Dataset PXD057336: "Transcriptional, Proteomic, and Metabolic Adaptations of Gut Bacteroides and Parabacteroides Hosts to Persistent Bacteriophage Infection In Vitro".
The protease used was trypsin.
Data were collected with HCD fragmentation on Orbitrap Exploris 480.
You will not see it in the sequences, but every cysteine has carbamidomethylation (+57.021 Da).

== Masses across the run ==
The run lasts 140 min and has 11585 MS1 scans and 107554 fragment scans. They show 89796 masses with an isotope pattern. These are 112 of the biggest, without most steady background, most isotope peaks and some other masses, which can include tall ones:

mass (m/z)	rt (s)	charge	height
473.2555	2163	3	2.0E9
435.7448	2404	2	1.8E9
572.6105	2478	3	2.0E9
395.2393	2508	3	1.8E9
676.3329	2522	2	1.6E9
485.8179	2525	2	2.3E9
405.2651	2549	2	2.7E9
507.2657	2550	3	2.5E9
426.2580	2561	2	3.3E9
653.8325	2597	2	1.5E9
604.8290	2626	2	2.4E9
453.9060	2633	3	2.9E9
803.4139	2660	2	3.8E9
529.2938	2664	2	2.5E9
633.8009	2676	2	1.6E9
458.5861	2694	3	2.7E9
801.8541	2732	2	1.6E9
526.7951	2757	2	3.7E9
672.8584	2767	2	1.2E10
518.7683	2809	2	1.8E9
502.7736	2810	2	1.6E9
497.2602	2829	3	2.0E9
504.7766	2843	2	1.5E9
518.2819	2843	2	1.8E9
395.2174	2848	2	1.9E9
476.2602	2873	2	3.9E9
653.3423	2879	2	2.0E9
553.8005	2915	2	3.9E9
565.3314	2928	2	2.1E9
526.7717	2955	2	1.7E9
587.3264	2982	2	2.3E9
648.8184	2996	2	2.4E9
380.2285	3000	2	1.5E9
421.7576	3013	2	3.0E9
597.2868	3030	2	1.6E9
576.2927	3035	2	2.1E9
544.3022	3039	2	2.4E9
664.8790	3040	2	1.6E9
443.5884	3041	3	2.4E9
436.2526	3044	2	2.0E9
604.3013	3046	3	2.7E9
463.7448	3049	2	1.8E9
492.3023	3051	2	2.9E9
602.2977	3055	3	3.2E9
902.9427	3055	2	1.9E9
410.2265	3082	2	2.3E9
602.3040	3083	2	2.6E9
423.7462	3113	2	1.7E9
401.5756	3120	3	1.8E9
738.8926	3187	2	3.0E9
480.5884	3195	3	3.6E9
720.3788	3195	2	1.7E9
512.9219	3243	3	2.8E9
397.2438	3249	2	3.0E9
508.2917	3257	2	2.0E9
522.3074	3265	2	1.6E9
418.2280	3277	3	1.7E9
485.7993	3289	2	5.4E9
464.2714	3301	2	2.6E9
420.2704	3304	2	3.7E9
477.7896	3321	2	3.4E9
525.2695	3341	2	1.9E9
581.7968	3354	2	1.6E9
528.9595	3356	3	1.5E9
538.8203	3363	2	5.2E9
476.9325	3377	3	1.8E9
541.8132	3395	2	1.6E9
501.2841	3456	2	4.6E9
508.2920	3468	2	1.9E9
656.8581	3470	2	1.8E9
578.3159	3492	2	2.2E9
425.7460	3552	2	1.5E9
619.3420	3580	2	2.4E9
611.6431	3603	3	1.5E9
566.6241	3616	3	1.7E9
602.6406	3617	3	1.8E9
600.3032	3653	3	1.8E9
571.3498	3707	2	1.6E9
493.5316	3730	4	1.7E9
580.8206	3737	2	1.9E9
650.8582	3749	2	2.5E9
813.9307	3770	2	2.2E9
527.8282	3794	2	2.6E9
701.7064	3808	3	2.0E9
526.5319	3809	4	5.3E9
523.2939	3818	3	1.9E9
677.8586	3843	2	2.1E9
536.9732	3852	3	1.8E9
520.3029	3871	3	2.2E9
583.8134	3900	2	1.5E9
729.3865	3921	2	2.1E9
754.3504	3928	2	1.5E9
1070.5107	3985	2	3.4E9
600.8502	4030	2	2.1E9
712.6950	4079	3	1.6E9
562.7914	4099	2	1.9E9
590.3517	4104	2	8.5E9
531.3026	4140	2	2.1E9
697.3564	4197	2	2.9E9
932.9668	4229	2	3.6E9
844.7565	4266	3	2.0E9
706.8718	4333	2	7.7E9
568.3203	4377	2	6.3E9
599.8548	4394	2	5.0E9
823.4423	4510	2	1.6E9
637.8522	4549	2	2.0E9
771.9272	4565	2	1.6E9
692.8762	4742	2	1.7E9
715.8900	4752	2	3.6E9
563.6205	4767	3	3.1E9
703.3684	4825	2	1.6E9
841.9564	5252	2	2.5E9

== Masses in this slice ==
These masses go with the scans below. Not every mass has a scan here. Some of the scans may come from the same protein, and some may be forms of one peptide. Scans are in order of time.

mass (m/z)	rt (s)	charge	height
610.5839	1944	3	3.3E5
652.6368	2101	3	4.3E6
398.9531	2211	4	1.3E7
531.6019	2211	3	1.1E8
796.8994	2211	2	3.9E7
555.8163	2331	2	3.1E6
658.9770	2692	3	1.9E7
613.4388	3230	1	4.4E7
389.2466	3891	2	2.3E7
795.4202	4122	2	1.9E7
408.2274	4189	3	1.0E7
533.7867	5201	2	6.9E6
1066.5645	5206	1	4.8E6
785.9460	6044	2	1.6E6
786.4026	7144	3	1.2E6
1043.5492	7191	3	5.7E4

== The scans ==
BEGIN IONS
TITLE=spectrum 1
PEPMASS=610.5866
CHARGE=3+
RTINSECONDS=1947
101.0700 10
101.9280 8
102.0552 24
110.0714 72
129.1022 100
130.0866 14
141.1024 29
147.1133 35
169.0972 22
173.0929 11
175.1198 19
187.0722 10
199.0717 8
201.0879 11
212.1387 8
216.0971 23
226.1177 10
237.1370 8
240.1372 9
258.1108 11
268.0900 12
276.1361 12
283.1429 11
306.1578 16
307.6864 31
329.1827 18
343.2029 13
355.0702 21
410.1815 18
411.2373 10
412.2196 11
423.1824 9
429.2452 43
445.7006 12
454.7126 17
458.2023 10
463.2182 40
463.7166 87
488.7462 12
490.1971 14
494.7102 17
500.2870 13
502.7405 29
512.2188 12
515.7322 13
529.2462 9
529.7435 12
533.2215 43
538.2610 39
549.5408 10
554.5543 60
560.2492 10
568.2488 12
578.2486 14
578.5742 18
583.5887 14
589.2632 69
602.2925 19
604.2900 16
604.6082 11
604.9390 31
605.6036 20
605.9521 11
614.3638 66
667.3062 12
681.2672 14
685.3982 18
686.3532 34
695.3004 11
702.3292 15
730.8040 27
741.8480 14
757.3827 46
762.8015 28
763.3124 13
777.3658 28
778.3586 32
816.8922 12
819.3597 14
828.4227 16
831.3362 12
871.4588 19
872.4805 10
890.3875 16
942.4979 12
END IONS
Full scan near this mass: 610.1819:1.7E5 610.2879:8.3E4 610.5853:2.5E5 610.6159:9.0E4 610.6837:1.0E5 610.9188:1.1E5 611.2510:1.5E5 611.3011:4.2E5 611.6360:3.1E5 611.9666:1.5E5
Marked peaks: nothing assigned
Putative peptide: unidentified
Part of the spectrum fits: AEKVDM[Oxidation]EAAGEAPANKGK (3+, m/z 611.30): 147.1133 y1, 201.0879 b2, 329.1827 b3, 614.3638 y6, 685.3982 y7, 819.3597 b7, 871.4588 y9, 890.3875 b8, 942.4979 y10

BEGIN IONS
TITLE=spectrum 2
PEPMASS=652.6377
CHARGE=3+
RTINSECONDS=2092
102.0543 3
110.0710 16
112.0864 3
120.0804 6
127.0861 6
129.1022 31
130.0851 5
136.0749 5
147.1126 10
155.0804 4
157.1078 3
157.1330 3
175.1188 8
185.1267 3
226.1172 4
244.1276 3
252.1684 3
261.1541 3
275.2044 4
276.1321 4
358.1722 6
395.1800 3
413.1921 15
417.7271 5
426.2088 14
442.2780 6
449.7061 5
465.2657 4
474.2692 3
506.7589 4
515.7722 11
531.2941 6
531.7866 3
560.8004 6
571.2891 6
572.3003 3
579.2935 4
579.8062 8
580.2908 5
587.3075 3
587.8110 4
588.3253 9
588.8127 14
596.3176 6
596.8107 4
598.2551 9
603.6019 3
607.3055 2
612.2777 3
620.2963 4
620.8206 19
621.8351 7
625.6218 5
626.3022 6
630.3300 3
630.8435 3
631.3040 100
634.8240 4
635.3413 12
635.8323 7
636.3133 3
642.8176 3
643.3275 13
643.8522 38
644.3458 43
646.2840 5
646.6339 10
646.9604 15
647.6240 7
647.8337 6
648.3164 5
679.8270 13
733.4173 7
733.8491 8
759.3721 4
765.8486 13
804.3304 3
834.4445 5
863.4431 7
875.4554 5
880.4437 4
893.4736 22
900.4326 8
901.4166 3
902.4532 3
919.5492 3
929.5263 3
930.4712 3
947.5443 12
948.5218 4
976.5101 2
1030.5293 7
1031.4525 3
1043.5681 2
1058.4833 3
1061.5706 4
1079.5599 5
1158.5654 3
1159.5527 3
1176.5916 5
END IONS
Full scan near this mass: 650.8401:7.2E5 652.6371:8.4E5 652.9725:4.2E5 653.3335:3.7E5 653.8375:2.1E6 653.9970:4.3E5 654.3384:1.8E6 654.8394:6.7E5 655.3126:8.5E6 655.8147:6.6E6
Marked peaks: nothing assigned
Putative peptide: no confident match

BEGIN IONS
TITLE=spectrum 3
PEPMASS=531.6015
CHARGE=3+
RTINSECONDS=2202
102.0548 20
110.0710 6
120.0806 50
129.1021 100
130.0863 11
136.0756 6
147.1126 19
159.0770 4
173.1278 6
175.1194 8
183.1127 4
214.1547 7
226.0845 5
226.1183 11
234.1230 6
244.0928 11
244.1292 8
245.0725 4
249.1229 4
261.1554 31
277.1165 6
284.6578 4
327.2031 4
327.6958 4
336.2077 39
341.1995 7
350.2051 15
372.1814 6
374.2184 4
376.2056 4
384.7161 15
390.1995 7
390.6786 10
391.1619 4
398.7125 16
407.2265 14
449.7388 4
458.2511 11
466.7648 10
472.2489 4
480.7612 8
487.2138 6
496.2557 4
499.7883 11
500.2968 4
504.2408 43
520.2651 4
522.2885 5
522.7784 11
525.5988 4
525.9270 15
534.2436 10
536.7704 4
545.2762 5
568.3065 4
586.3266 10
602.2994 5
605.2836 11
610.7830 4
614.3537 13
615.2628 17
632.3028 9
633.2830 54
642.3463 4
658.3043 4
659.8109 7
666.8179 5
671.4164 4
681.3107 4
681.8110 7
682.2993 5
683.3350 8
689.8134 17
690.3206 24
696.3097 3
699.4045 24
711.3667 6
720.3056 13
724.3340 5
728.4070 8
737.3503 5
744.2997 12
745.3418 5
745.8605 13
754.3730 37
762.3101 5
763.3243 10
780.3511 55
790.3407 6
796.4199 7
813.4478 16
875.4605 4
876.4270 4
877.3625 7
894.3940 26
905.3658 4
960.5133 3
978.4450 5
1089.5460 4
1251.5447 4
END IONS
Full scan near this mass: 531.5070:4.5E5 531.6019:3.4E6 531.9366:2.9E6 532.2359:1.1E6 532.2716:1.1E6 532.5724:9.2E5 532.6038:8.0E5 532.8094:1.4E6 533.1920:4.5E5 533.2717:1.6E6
Marked peaks: 102.0548 immonium E, 129.1021 y1-H2O, 130.0863 y1-NH3, 147.1126 y1, 244.1292 y2-H2O, 390.6786 y6++, 398.7125 b7-NH3++, 407.2265 b7++, 504.2408 y8++, 525.5988 precursor-H2O+++, 525.9270 precursor-NH3+++, 545.2762 b9++, 586.3266 b5, 602.2994 y10-H2O++, 763.3243 y6-NH3, 780.3511 y6, 796.4199 b7-NH3, 813.4478 b7, 1089.5460 b9
Putative peptide: SQRITQVM[Oxidation]EEIDK - 0.90
Protein: ABC-F family ATP-binding cassette domain-containing protein (P2T59_12195, A0AAX3QIW7, Parabacteroides distasonis)

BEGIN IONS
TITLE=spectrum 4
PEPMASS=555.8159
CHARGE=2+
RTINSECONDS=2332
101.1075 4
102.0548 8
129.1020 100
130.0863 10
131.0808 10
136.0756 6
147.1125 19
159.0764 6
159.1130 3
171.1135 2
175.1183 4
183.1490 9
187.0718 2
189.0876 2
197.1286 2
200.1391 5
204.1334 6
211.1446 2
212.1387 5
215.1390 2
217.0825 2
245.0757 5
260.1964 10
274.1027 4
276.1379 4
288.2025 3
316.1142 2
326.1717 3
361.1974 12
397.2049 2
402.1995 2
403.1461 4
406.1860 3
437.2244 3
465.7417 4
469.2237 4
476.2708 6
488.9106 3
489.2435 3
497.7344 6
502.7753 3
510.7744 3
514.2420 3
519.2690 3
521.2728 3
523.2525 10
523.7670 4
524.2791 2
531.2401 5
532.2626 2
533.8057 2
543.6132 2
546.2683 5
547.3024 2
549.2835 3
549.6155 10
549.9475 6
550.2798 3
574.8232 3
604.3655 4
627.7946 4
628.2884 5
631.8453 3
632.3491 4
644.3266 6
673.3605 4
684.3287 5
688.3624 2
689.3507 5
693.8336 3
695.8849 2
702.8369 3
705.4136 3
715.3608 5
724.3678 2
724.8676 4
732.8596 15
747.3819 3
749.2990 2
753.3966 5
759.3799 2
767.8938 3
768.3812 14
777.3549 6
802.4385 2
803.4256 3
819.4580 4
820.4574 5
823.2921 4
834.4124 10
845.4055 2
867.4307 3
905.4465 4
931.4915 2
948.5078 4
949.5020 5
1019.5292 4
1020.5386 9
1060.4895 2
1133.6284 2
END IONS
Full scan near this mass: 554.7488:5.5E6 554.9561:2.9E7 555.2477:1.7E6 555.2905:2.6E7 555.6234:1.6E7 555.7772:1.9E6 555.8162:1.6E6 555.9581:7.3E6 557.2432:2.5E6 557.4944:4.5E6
Marked peaks: nothing assigned
Putative peptide: unknown
Part of the spectrum fits: KSADELAENTKSELK (3+, m/z 554.96): 147.1125 y1, 260.1964 y2, 402.1995 b4, 476.2708 y4, 531.2401 b5, 604.3655 y5, 644.3266 b6, 705.4136 y6, 715.3608 b7, 819.4580 y7

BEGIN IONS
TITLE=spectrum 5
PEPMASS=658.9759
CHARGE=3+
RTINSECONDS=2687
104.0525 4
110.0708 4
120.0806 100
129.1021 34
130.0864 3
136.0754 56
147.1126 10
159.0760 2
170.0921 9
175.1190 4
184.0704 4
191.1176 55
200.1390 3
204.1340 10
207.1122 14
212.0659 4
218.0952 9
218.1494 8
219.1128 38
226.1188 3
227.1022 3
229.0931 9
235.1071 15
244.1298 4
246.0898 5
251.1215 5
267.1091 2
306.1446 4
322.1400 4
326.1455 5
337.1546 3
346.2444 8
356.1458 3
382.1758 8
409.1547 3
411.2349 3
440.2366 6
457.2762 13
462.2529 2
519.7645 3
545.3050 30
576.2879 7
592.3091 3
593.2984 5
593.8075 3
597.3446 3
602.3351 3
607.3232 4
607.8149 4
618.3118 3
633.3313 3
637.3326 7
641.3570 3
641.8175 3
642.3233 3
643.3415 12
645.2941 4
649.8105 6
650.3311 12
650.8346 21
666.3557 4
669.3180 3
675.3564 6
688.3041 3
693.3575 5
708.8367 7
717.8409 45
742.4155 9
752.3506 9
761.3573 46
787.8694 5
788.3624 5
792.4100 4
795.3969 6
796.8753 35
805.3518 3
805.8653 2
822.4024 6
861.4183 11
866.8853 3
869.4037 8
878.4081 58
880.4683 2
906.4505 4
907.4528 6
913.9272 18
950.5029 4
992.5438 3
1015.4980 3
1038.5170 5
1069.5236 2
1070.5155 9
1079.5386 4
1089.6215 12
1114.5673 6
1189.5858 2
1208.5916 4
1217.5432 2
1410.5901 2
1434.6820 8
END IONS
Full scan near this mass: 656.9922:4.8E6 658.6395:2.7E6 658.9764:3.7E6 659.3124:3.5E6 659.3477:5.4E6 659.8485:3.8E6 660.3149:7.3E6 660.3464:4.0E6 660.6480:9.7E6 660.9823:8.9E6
Marked peaks: nothing assigned
Putative peptide: no reliable match

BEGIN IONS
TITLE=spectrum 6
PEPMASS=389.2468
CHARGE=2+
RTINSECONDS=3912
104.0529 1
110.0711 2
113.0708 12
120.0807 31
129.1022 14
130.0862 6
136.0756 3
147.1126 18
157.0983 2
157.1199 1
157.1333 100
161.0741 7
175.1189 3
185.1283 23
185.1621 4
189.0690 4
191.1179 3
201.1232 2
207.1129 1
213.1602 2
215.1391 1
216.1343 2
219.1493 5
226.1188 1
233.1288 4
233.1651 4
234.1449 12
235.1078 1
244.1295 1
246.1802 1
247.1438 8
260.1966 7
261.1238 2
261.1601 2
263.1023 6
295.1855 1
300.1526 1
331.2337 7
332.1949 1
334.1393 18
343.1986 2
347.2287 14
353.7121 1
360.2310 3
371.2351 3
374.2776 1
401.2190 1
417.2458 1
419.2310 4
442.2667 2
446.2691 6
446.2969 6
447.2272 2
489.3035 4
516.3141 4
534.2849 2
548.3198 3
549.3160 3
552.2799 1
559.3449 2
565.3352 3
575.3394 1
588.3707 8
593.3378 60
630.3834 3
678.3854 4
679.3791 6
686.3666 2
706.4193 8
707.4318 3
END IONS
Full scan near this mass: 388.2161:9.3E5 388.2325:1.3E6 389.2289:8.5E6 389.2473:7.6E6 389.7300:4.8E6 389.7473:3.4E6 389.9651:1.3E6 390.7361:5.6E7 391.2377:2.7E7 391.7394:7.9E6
Marked peaks: nothing assigned
Putative peptide: no peptide assigned

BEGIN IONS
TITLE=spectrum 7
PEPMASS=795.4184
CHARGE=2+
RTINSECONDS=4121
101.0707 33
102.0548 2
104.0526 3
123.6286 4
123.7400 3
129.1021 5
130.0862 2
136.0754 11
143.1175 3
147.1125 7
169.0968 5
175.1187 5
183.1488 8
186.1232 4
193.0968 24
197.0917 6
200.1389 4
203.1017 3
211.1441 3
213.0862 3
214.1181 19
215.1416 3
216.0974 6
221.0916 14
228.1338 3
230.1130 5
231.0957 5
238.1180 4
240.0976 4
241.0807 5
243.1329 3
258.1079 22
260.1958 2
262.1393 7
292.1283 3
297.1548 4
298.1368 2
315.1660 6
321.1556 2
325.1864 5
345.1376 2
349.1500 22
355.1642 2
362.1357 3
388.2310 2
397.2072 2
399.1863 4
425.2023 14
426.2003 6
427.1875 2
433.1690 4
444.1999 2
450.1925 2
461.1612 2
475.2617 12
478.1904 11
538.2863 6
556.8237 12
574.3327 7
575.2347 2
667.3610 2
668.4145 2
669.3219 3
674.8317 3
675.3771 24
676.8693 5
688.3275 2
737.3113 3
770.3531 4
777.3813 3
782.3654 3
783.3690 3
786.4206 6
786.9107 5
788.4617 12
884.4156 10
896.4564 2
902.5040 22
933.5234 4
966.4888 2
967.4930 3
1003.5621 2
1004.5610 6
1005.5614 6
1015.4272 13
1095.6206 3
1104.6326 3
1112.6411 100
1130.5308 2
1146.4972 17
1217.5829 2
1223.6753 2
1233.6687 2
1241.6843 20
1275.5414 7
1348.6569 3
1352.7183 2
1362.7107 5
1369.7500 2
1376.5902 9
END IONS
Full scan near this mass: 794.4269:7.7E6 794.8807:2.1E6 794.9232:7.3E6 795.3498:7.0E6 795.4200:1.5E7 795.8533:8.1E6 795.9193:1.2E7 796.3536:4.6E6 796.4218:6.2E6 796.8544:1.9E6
Marked peaks: 101.0707 immonium Q, 102.0548 immonium E, 136.0754 immonium Y, 175.1187 y1, 183.1488 internal PI-CO, 193.0968 a2, 200.1389 internal IN-CO, 211.1441 internal PI, 221.0916 b2, 228.1338 internal IN, 230.1130 internal QE-CO, 240.0976 internal QE-H2O, 258.1079 internal QE, 292.1283 internal YQ, 321.1556 a3, 325.1864 internal PIN, 349.1500 b3, 388.2310 y3, 461.1612 b4-NH3, 475.2617 y4, 478.1904 b4, 556.8237 y10++, 574.3327 y5, 675.3771 y6, 688.3275 b6, 786.9107 precursor-NH3++, 788.4617 y7, 902.5040 y8, 1095.6206 y10-NH3, 1112.6411 y10, 1223.6753 y11-H2O, 1241.6843 y11, 1352.7183 y12-NH3, 1369.7500 y12
Putative peptide: GYQEPINLTVSNVR - 0.99
Protein: Endolytic murein transglycosylase (mltG, A0A6N2RTV9, Bacteroides intestinalis)
Another precursor seems to contribute: VNTEMMNTMIYDK (2+, m/z 795.35): 147.1125 y1, 214.1181 b2, 262.1393 y2, 315.1660 b3, 425.2023 y3, 538.2863 y4, 669.3219 y5, 884.4156 y7, 1146.4972 y9, 1275.5414 y10, 1376.5902 y11

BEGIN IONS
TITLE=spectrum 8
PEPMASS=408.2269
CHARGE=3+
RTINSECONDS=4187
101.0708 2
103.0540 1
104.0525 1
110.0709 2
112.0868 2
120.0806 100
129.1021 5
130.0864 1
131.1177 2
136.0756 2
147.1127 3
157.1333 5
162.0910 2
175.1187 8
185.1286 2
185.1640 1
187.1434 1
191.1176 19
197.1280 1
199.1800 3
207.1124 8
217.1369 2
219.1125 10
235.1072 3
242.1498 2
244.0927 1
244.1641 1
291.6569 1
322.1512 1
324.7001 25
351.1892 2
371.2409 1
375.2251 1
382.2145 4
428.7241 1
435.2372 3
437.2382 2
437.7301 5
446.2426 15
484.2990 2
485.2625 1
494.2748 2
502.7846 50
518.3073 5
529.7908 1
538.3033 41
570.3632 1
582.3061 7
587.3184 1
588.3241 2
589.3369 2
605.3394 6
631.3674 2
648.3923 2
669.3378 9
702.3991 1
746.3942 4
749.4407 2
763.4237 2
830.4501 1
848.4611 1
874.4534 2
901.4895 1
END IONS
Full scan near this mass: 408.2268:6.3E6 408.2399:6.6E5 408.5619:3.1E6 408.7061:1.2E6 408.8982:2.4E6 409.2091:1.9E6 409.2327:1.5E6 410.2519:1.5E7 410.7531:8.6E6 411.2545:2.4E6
Marked peaks: 101.0708 immonium Q, 112.0868 immonium R-NH3, 120.0806 immonium F, 157.1333 internal AL-CO, 175.1187 y1, 185.1286 internal AL, 191.1176 a2, 219.1125 b2, 242.1498 internal LQ, 244.0927 internal QD, 324.7001 y5++, 382.2145 y6++, 437.2382 y7-H2O++, 437.7301 y7-NH3++, 446.2426 y7++, 484.2990 y4-NH3, 494.2748 y8-NH3++, 502.7846 y8++, 529.7908 y9-NH3++, 538.3033 y9++, 631.3674 y5-NH3, 648.3923 y5, 746.3942 y6-NH3, 763.4237 y6
Putative peptide: FALQDFGLRR - 0.99
Protein: Endolytic murein transglycosylase (mltG, A0A6N2RTV9, Bacteroides intestinalis)

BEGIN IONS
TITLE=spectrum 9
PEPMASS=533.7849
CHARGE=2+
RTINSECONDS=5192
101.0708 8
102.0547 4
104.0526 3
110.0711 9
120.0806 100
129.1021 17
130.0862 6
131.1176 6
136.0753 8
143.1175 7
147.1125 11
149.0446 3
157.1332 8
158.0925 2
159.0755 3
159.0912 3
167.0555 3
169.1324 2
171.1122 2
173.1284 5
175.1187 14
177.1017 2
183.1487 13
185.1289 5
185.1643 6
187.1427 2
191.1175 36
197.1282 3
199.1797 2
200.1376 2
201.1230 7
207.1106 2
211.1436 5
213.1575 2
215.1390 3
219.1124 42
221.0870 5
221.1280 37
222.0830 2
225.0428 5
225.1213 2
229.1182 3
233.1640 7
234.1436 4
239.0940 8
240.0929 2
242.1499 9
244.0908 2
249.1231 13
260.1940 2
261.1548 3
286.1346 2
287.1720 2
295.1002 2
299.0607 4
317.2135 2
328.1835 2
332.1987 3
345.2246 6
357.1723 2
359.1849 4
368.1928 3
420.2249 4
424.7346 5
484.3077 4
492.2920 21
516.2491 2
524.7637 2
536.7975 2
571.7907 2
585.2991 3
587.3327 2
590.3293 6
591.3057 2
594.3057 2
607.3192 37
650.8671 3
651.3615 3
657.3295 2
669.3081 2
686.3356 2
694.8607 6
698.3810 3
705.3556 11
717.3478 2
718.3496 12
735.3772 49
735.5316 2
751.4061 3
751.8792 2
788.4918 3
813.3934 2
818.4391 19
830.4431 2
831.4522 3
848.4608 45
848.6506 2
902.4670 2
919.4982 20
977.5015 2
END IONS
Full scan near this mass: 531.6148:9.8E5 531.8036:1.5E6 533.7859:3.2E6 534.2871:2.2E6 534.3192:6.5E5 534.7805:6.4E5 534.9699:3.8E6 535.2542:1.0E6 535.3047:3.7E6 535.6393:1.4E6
Compared with scan 8, the neutral mass is about 156.10 Da lighter. The peaks in common include that scan's b2 and y1. Shifted by that mass, divided by the ion's charge: that scan's y5 to 492.2920 (y4 here), y6 to 607.3192 (y5 here), y7++ to 368.1928 (y6++ here), y8++ to 424.7346 (y7++ here).
Marked peaks: 101.0708 immonium Q, 120.0806 immonium F, 143.1175 internal GL-CO, 157.1332 internal AL-CO, 158.0925 y1-NH3, 171.1122 internal GL, 175.1187 y1, 185.1289 internal AL, 191.1175 a2, 219.1124 b2, 242.1499 internal LQ, 244.0908 internal QD, 332.1987 b3, 345.2246 y3, 359.1849 y6-H2O++, 368.1928 y6++, 424.7346 y7++, 492.2920 y4, 607.3192 y5, 718.3496 y6-NH3, 735.3772 y6, 830.4431 y7-H2O, 848.4608 y7, 902.4670 y8-NH3, 919.4982 y8
Putative peptide: FALQDFGLR - 0.99
Protein: Endolytic murein transglycosylase (mltG, A0A6N2RTV9, Bacteroides intestinalis)
Another precursor seems to contribute: TFIDGLWSK (2+, m/z 533.78): 147.1125 y1, 234.1436 y2, 249.1231 b2, 420.2249 y3, 590.3293 y5, 705.3556 y6, 818.4391 y7

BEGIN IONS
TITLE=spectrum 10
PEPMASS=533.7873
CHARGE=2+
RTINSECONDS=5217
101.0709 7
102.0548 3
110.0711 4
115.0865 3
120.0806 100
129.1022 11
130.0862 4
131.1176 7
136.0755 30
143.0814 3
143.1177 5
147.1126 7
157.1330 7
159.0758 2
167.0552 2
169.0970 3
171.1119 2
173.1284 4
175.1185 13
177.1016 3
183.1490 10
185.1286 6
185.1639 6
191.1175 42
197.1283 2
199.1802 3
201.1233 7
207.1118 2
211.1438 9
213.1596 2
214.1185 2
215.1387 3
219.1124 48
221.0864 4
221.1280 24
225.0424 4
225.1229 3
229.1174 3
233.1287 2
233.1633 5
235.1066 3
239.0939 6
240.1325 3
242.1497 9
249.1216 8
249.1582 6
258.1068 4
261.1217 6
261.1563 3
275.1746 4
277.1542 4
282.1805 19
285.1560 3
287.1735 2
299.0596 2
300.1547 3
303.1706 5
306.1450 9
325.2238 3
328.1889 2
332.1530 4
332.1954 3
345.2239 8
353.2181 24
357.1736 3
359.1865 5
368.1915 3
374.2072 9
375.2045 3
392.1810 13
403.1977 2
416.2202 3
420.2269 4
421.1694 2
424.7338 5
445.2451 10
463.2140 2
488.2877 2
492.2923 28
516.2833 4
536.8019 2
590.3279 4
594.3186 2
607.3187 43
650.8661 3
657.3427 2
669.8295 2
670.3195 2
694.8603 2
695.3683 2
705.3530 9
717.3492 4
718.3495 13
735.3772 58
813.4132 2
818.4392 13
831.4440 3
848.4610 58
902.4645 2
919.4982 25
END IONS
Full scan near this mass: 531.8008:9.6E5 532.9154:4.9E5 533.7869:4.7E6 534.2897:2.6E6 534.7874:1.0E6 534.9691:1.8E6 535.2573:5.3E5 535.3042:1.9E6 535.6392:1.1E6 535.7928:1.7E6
Same precursor as scan 9 and at about the same time. Recurring here: scan 9's y3, y4, y5, y6, y6++, y7, y7++ and y8.
Marked peaks: 101.0709 immonium Q, 120.0806 immonium F, 143.1177 internal GL-CO, 157.1330 internal AL-CO, 171.1119 internal GL, 175.1185 y1, 185.1286 internal AL, 191.1175 a2, 219.1124 b2, 242.1497 internal LQ, 332.1954 b3, 345.2239 y3, 357.1736 internal LQD, 359.1865 y6-H2O++, 368.1915 y6++, 416.2202 y7-NH3++, 424.7338 y7++, 492.2923 y4, 607.3187 y5, 718.3495 y6-NH3, 735.3772 y6, 848.4610 y7, 902.4645 y8-NH3, 919.4982 y8
Putative peptide: FALQDFGLR - 0.99
Protein: Endolytic murein transglycosylase (mltG, A0A6N2RTV9, Bacteroides intestinalis)

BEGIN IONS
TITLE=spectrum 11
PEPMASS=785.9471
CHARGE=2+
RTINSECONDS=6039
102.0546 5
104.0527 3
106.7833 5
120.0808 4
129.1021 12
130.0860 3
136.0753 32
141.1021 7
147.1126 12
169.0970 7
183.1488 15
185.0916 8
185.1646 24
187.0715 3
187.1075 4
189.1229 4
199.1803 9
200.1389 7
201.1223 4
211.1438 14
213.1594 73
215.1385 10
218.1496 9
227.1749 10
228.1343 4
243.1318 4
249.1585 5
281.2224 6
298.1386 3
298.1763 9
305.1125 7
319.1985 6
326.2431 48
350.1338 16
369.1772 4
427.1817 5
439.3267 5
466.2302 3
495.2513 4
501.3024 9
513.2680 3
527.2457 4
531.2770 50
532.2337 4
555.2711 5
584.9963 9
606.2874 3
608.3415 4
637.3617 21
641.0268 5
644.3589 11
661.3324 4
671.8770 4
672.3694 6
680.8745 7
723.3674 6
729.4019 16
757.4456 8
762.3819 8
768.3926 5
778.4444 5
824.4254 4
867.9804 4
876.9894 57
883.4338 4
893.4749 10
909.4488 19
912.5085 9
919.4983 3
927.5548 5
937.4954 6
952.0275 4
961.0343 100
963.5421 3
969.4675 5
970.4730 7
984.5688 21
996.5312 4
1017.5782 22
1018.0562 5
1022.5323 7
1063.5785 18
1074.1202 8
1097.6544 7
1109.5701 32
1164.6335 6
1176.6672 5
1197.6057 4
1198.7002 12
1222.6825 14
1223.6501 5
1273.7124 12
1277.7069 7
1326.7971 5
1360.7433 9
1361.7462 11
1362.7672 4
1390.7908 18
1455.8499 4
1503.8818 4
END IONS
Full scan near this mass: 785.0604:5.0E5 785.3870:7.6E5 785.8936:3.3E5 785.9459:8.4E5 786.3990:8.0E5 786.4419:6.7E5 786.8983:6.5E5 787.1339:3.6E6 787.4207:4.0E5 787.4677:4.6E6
Marked peaks: 129.1021 y1-H2O, 130.0860 y1-NH3, 136.0753 immonium Y, 147.1126 y1, 183.1488 a2, 200.1389 y2-H2O, 201.1223 y2-NH3, 211.1438 b2, 218.1496 y2, 298.1763 b3, 495.2513 y4, 608.3415 y5, 637.3617 y12++, 671.8770 y13-H2O++, 672.3694 y13-NH3++, 680.8745 y13++, 729.4019 y14++, 778.4444 y7, 893.4749 y8, 963.5421 b10, 1063.5785 y10, 1176.6672 y11, 1273.7124 y12, 1360.7433 y13, 1361.7462 y13 iso1
Putative peptide: IPSPIGIDAVLNYAK - 0.99
Protein: Endolytic murein transglycosylase (mltG, A0A6N2RTV9, Bacteroides intestinalis)

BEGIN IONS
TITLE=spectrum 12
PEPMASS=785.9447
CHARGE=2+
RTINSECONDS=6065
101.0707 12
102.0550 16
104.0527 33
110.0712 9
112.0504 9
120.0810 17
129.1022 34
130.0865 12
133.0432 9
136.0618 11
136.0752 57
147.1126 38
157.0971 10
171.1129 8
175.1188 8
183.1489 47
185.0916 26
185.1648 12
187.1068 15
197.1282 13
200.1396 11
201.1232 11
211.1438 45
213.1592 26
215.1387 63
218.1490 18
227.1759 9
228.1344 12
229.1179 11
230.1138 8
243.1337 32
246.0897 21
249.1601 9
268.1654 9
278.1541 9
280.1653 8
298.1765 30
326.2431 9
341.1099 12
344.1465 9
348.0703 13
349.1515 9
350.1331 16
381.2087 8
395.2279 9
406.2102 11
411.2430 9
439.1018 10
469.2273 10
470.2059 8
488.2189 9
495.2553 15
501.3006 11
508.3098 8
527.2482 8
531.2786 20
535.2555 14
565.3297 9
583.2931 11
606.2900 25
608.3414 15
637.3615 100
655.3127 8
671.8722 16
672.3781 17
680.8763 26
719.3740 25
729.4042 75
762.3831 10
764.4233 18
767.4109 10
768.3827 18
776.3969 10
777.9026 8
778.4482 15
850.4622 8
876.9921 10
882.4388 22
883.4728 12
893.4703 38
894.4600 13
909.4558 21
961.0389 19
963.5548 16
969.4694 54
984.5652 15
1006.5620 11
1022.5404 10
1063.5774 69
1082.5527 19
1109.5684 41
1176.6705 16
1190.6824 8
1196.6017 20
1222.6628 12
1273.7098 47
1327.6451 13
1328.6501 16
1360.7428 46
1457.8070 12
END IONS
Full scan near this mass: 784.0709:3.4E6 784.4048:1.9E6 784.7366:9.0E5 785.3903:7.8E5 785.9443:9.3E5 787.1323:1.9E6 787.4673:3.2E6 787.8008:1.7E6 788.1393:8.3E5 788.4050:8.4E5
The same precursor as scan 11 and at about the same time. Recurring here: that scan's y8, y10, y11, y12, y12++, y13, y13++ and y14++.
Marked peaks: 129.1022 y1-H2O, 130.0865 y1-NH3, 136.0752 immonium Y, 147.1126 y1, 157.0971 internal PS-CO, 171.1129 internal IG, 183.1489 a2, 185.0916 internal PS, 185.1648 internal VL-CO, 200.1396 y2-H2O, 201.1232 y2-NH3, 211.1438 b2, 213.1592 internal VL, 218.1490 y2, 228.1344 internal LN, 229.1179 internal ID, 268.1654 internal PIG, 280.1653 b3-H2O, 298.1765 b3, 349.1515 internal NYA, 381.2087 y3, 395.2279 b4, 495.2553 y4, 508.3098 b5, 565.3297 b6, 608.3414 y5, 637.3615 y12++, 671.8722 y13-H2O++, 672.3781 y13-H2O++ iso1, 680.8763 y13++, 729.4042 y14++, 778.4482 y7, 893.4703 y8, 963.5548 b10, 1006.5620 y9, 1063.5774 y10, 1176.6705 y11, 1190.6824 b12, 1273.7098 y12, 1360.7428 y13, 1457.8070 y14
Putative peptide: IPSPIGIDAVLNYAK - 0.99
Protein: Endolytic murein transglycosylase (mltG, A0A6N2RTV9, Bacteroides intestinalis)

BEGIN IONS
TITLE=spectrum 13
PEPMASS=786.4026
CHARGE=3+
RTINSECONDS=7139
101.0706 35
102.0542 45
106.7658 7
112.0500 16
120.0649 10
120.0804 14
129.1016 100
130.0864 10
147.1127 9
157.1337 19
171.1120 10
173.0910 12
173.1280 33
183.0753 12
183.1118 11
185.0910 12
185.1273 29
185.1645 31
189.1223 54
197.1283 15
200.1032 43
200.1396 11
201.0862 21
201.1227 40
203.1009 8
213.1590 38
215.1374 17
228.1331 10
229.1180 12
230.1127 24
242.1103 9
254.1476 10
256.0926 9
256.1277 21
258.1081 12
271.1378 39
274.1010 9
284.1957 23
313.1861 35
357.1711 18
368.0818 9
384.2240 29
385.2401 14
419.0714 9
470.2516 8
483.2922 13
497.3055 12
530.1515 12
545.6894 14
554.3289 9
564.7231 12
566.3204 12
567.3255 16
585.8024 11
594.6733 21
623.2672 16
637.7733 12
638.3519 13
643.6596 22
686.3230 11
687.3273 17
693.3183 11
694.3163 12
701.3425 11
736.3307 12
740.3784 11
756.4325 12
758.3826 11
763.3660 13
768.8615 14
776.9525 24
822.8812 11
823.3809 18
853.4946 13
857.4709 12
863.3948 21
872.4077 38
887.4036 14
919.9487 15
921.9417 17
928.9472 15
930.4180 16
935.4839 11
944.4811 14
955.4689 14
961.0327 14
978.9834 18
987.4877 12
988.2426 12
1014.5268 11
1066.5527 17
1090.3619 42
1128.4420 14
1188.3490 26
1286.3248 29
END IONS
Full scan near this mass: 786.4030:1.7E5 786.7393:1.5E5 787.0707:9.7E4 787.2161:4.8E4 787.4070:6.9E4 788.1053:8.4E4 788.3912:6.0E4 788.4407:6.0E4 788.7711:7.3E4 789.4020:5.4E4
Marked peaks: nothing assigned
Putative peptide: no peptide assigned

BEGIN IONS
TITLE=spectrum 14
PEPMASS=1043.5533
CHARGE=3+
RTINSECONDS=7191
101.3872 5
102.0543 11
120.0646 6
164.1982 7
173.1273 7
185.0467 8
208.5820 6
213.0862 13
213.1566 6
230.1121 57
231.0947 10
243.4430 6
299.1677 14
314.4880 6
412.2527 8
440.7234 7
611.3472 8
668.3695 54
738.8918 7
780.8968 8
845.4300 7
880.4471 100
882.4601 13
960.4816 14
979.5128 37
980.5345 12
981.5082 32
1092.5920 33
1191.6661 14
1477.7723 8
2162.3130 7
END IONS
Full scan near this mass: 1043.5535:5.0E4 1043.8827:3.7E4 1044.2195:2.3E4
Marked peaks: nothing assigned
Putative peptide: no peptide assigned

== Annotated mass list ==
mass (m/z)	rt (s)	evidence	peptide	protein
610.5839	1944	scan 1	unknown	-
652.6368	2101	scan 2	unknown	-
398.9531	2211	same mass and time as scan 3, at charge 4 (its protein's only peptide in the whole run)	SQRITQVM[Oxidation]EEIDK	ABC-F family ATP-binding cassette domain-containing protein (A0AAX3QIW7) (rests on one peptide)
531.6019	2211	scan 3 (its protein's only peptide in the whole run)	SQRITQVM[Oxidation]EEIDK	ABC-F family ATP-binding cassette domain-containing protein (A0AAX3QIW7) (rests on one peptide)
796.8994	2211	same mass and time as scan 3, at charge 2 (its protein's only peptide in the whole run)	SQRITQVM[Oxidation]EEIDK	ABC-F family ATP-binding cassette domain-containing protein (A0AAX3QIW7) (rests on one peptide)
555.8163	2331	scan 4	unknown	-
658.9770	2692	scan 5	unknown	-
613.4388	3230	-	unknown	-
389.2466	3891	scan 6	unknown	-
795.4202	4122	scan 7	GYQEPINLTVSNVR	mltG
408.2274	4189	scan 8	FALQDFGLRR	mltG
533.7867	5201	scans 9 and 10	FALQDFGLR	mltG
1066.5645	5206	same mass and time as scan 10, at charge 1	FALQDFGLR	mltG
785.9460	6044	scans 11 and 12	IPSPIGIDAVLNYAK	mltG
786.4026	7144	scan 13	unknown	-
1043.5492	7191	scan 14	unknown	-

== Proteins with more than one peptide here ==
- Scans 7, 8, 9, 10, 11 and 12: 4 peptides of Endolytic murein transglycosylase (mltG, A0A6N2RTV9, Bacteroides intestinalis). These scans cover residues 107-120, 252-261 and 288-302 of its 345 residues.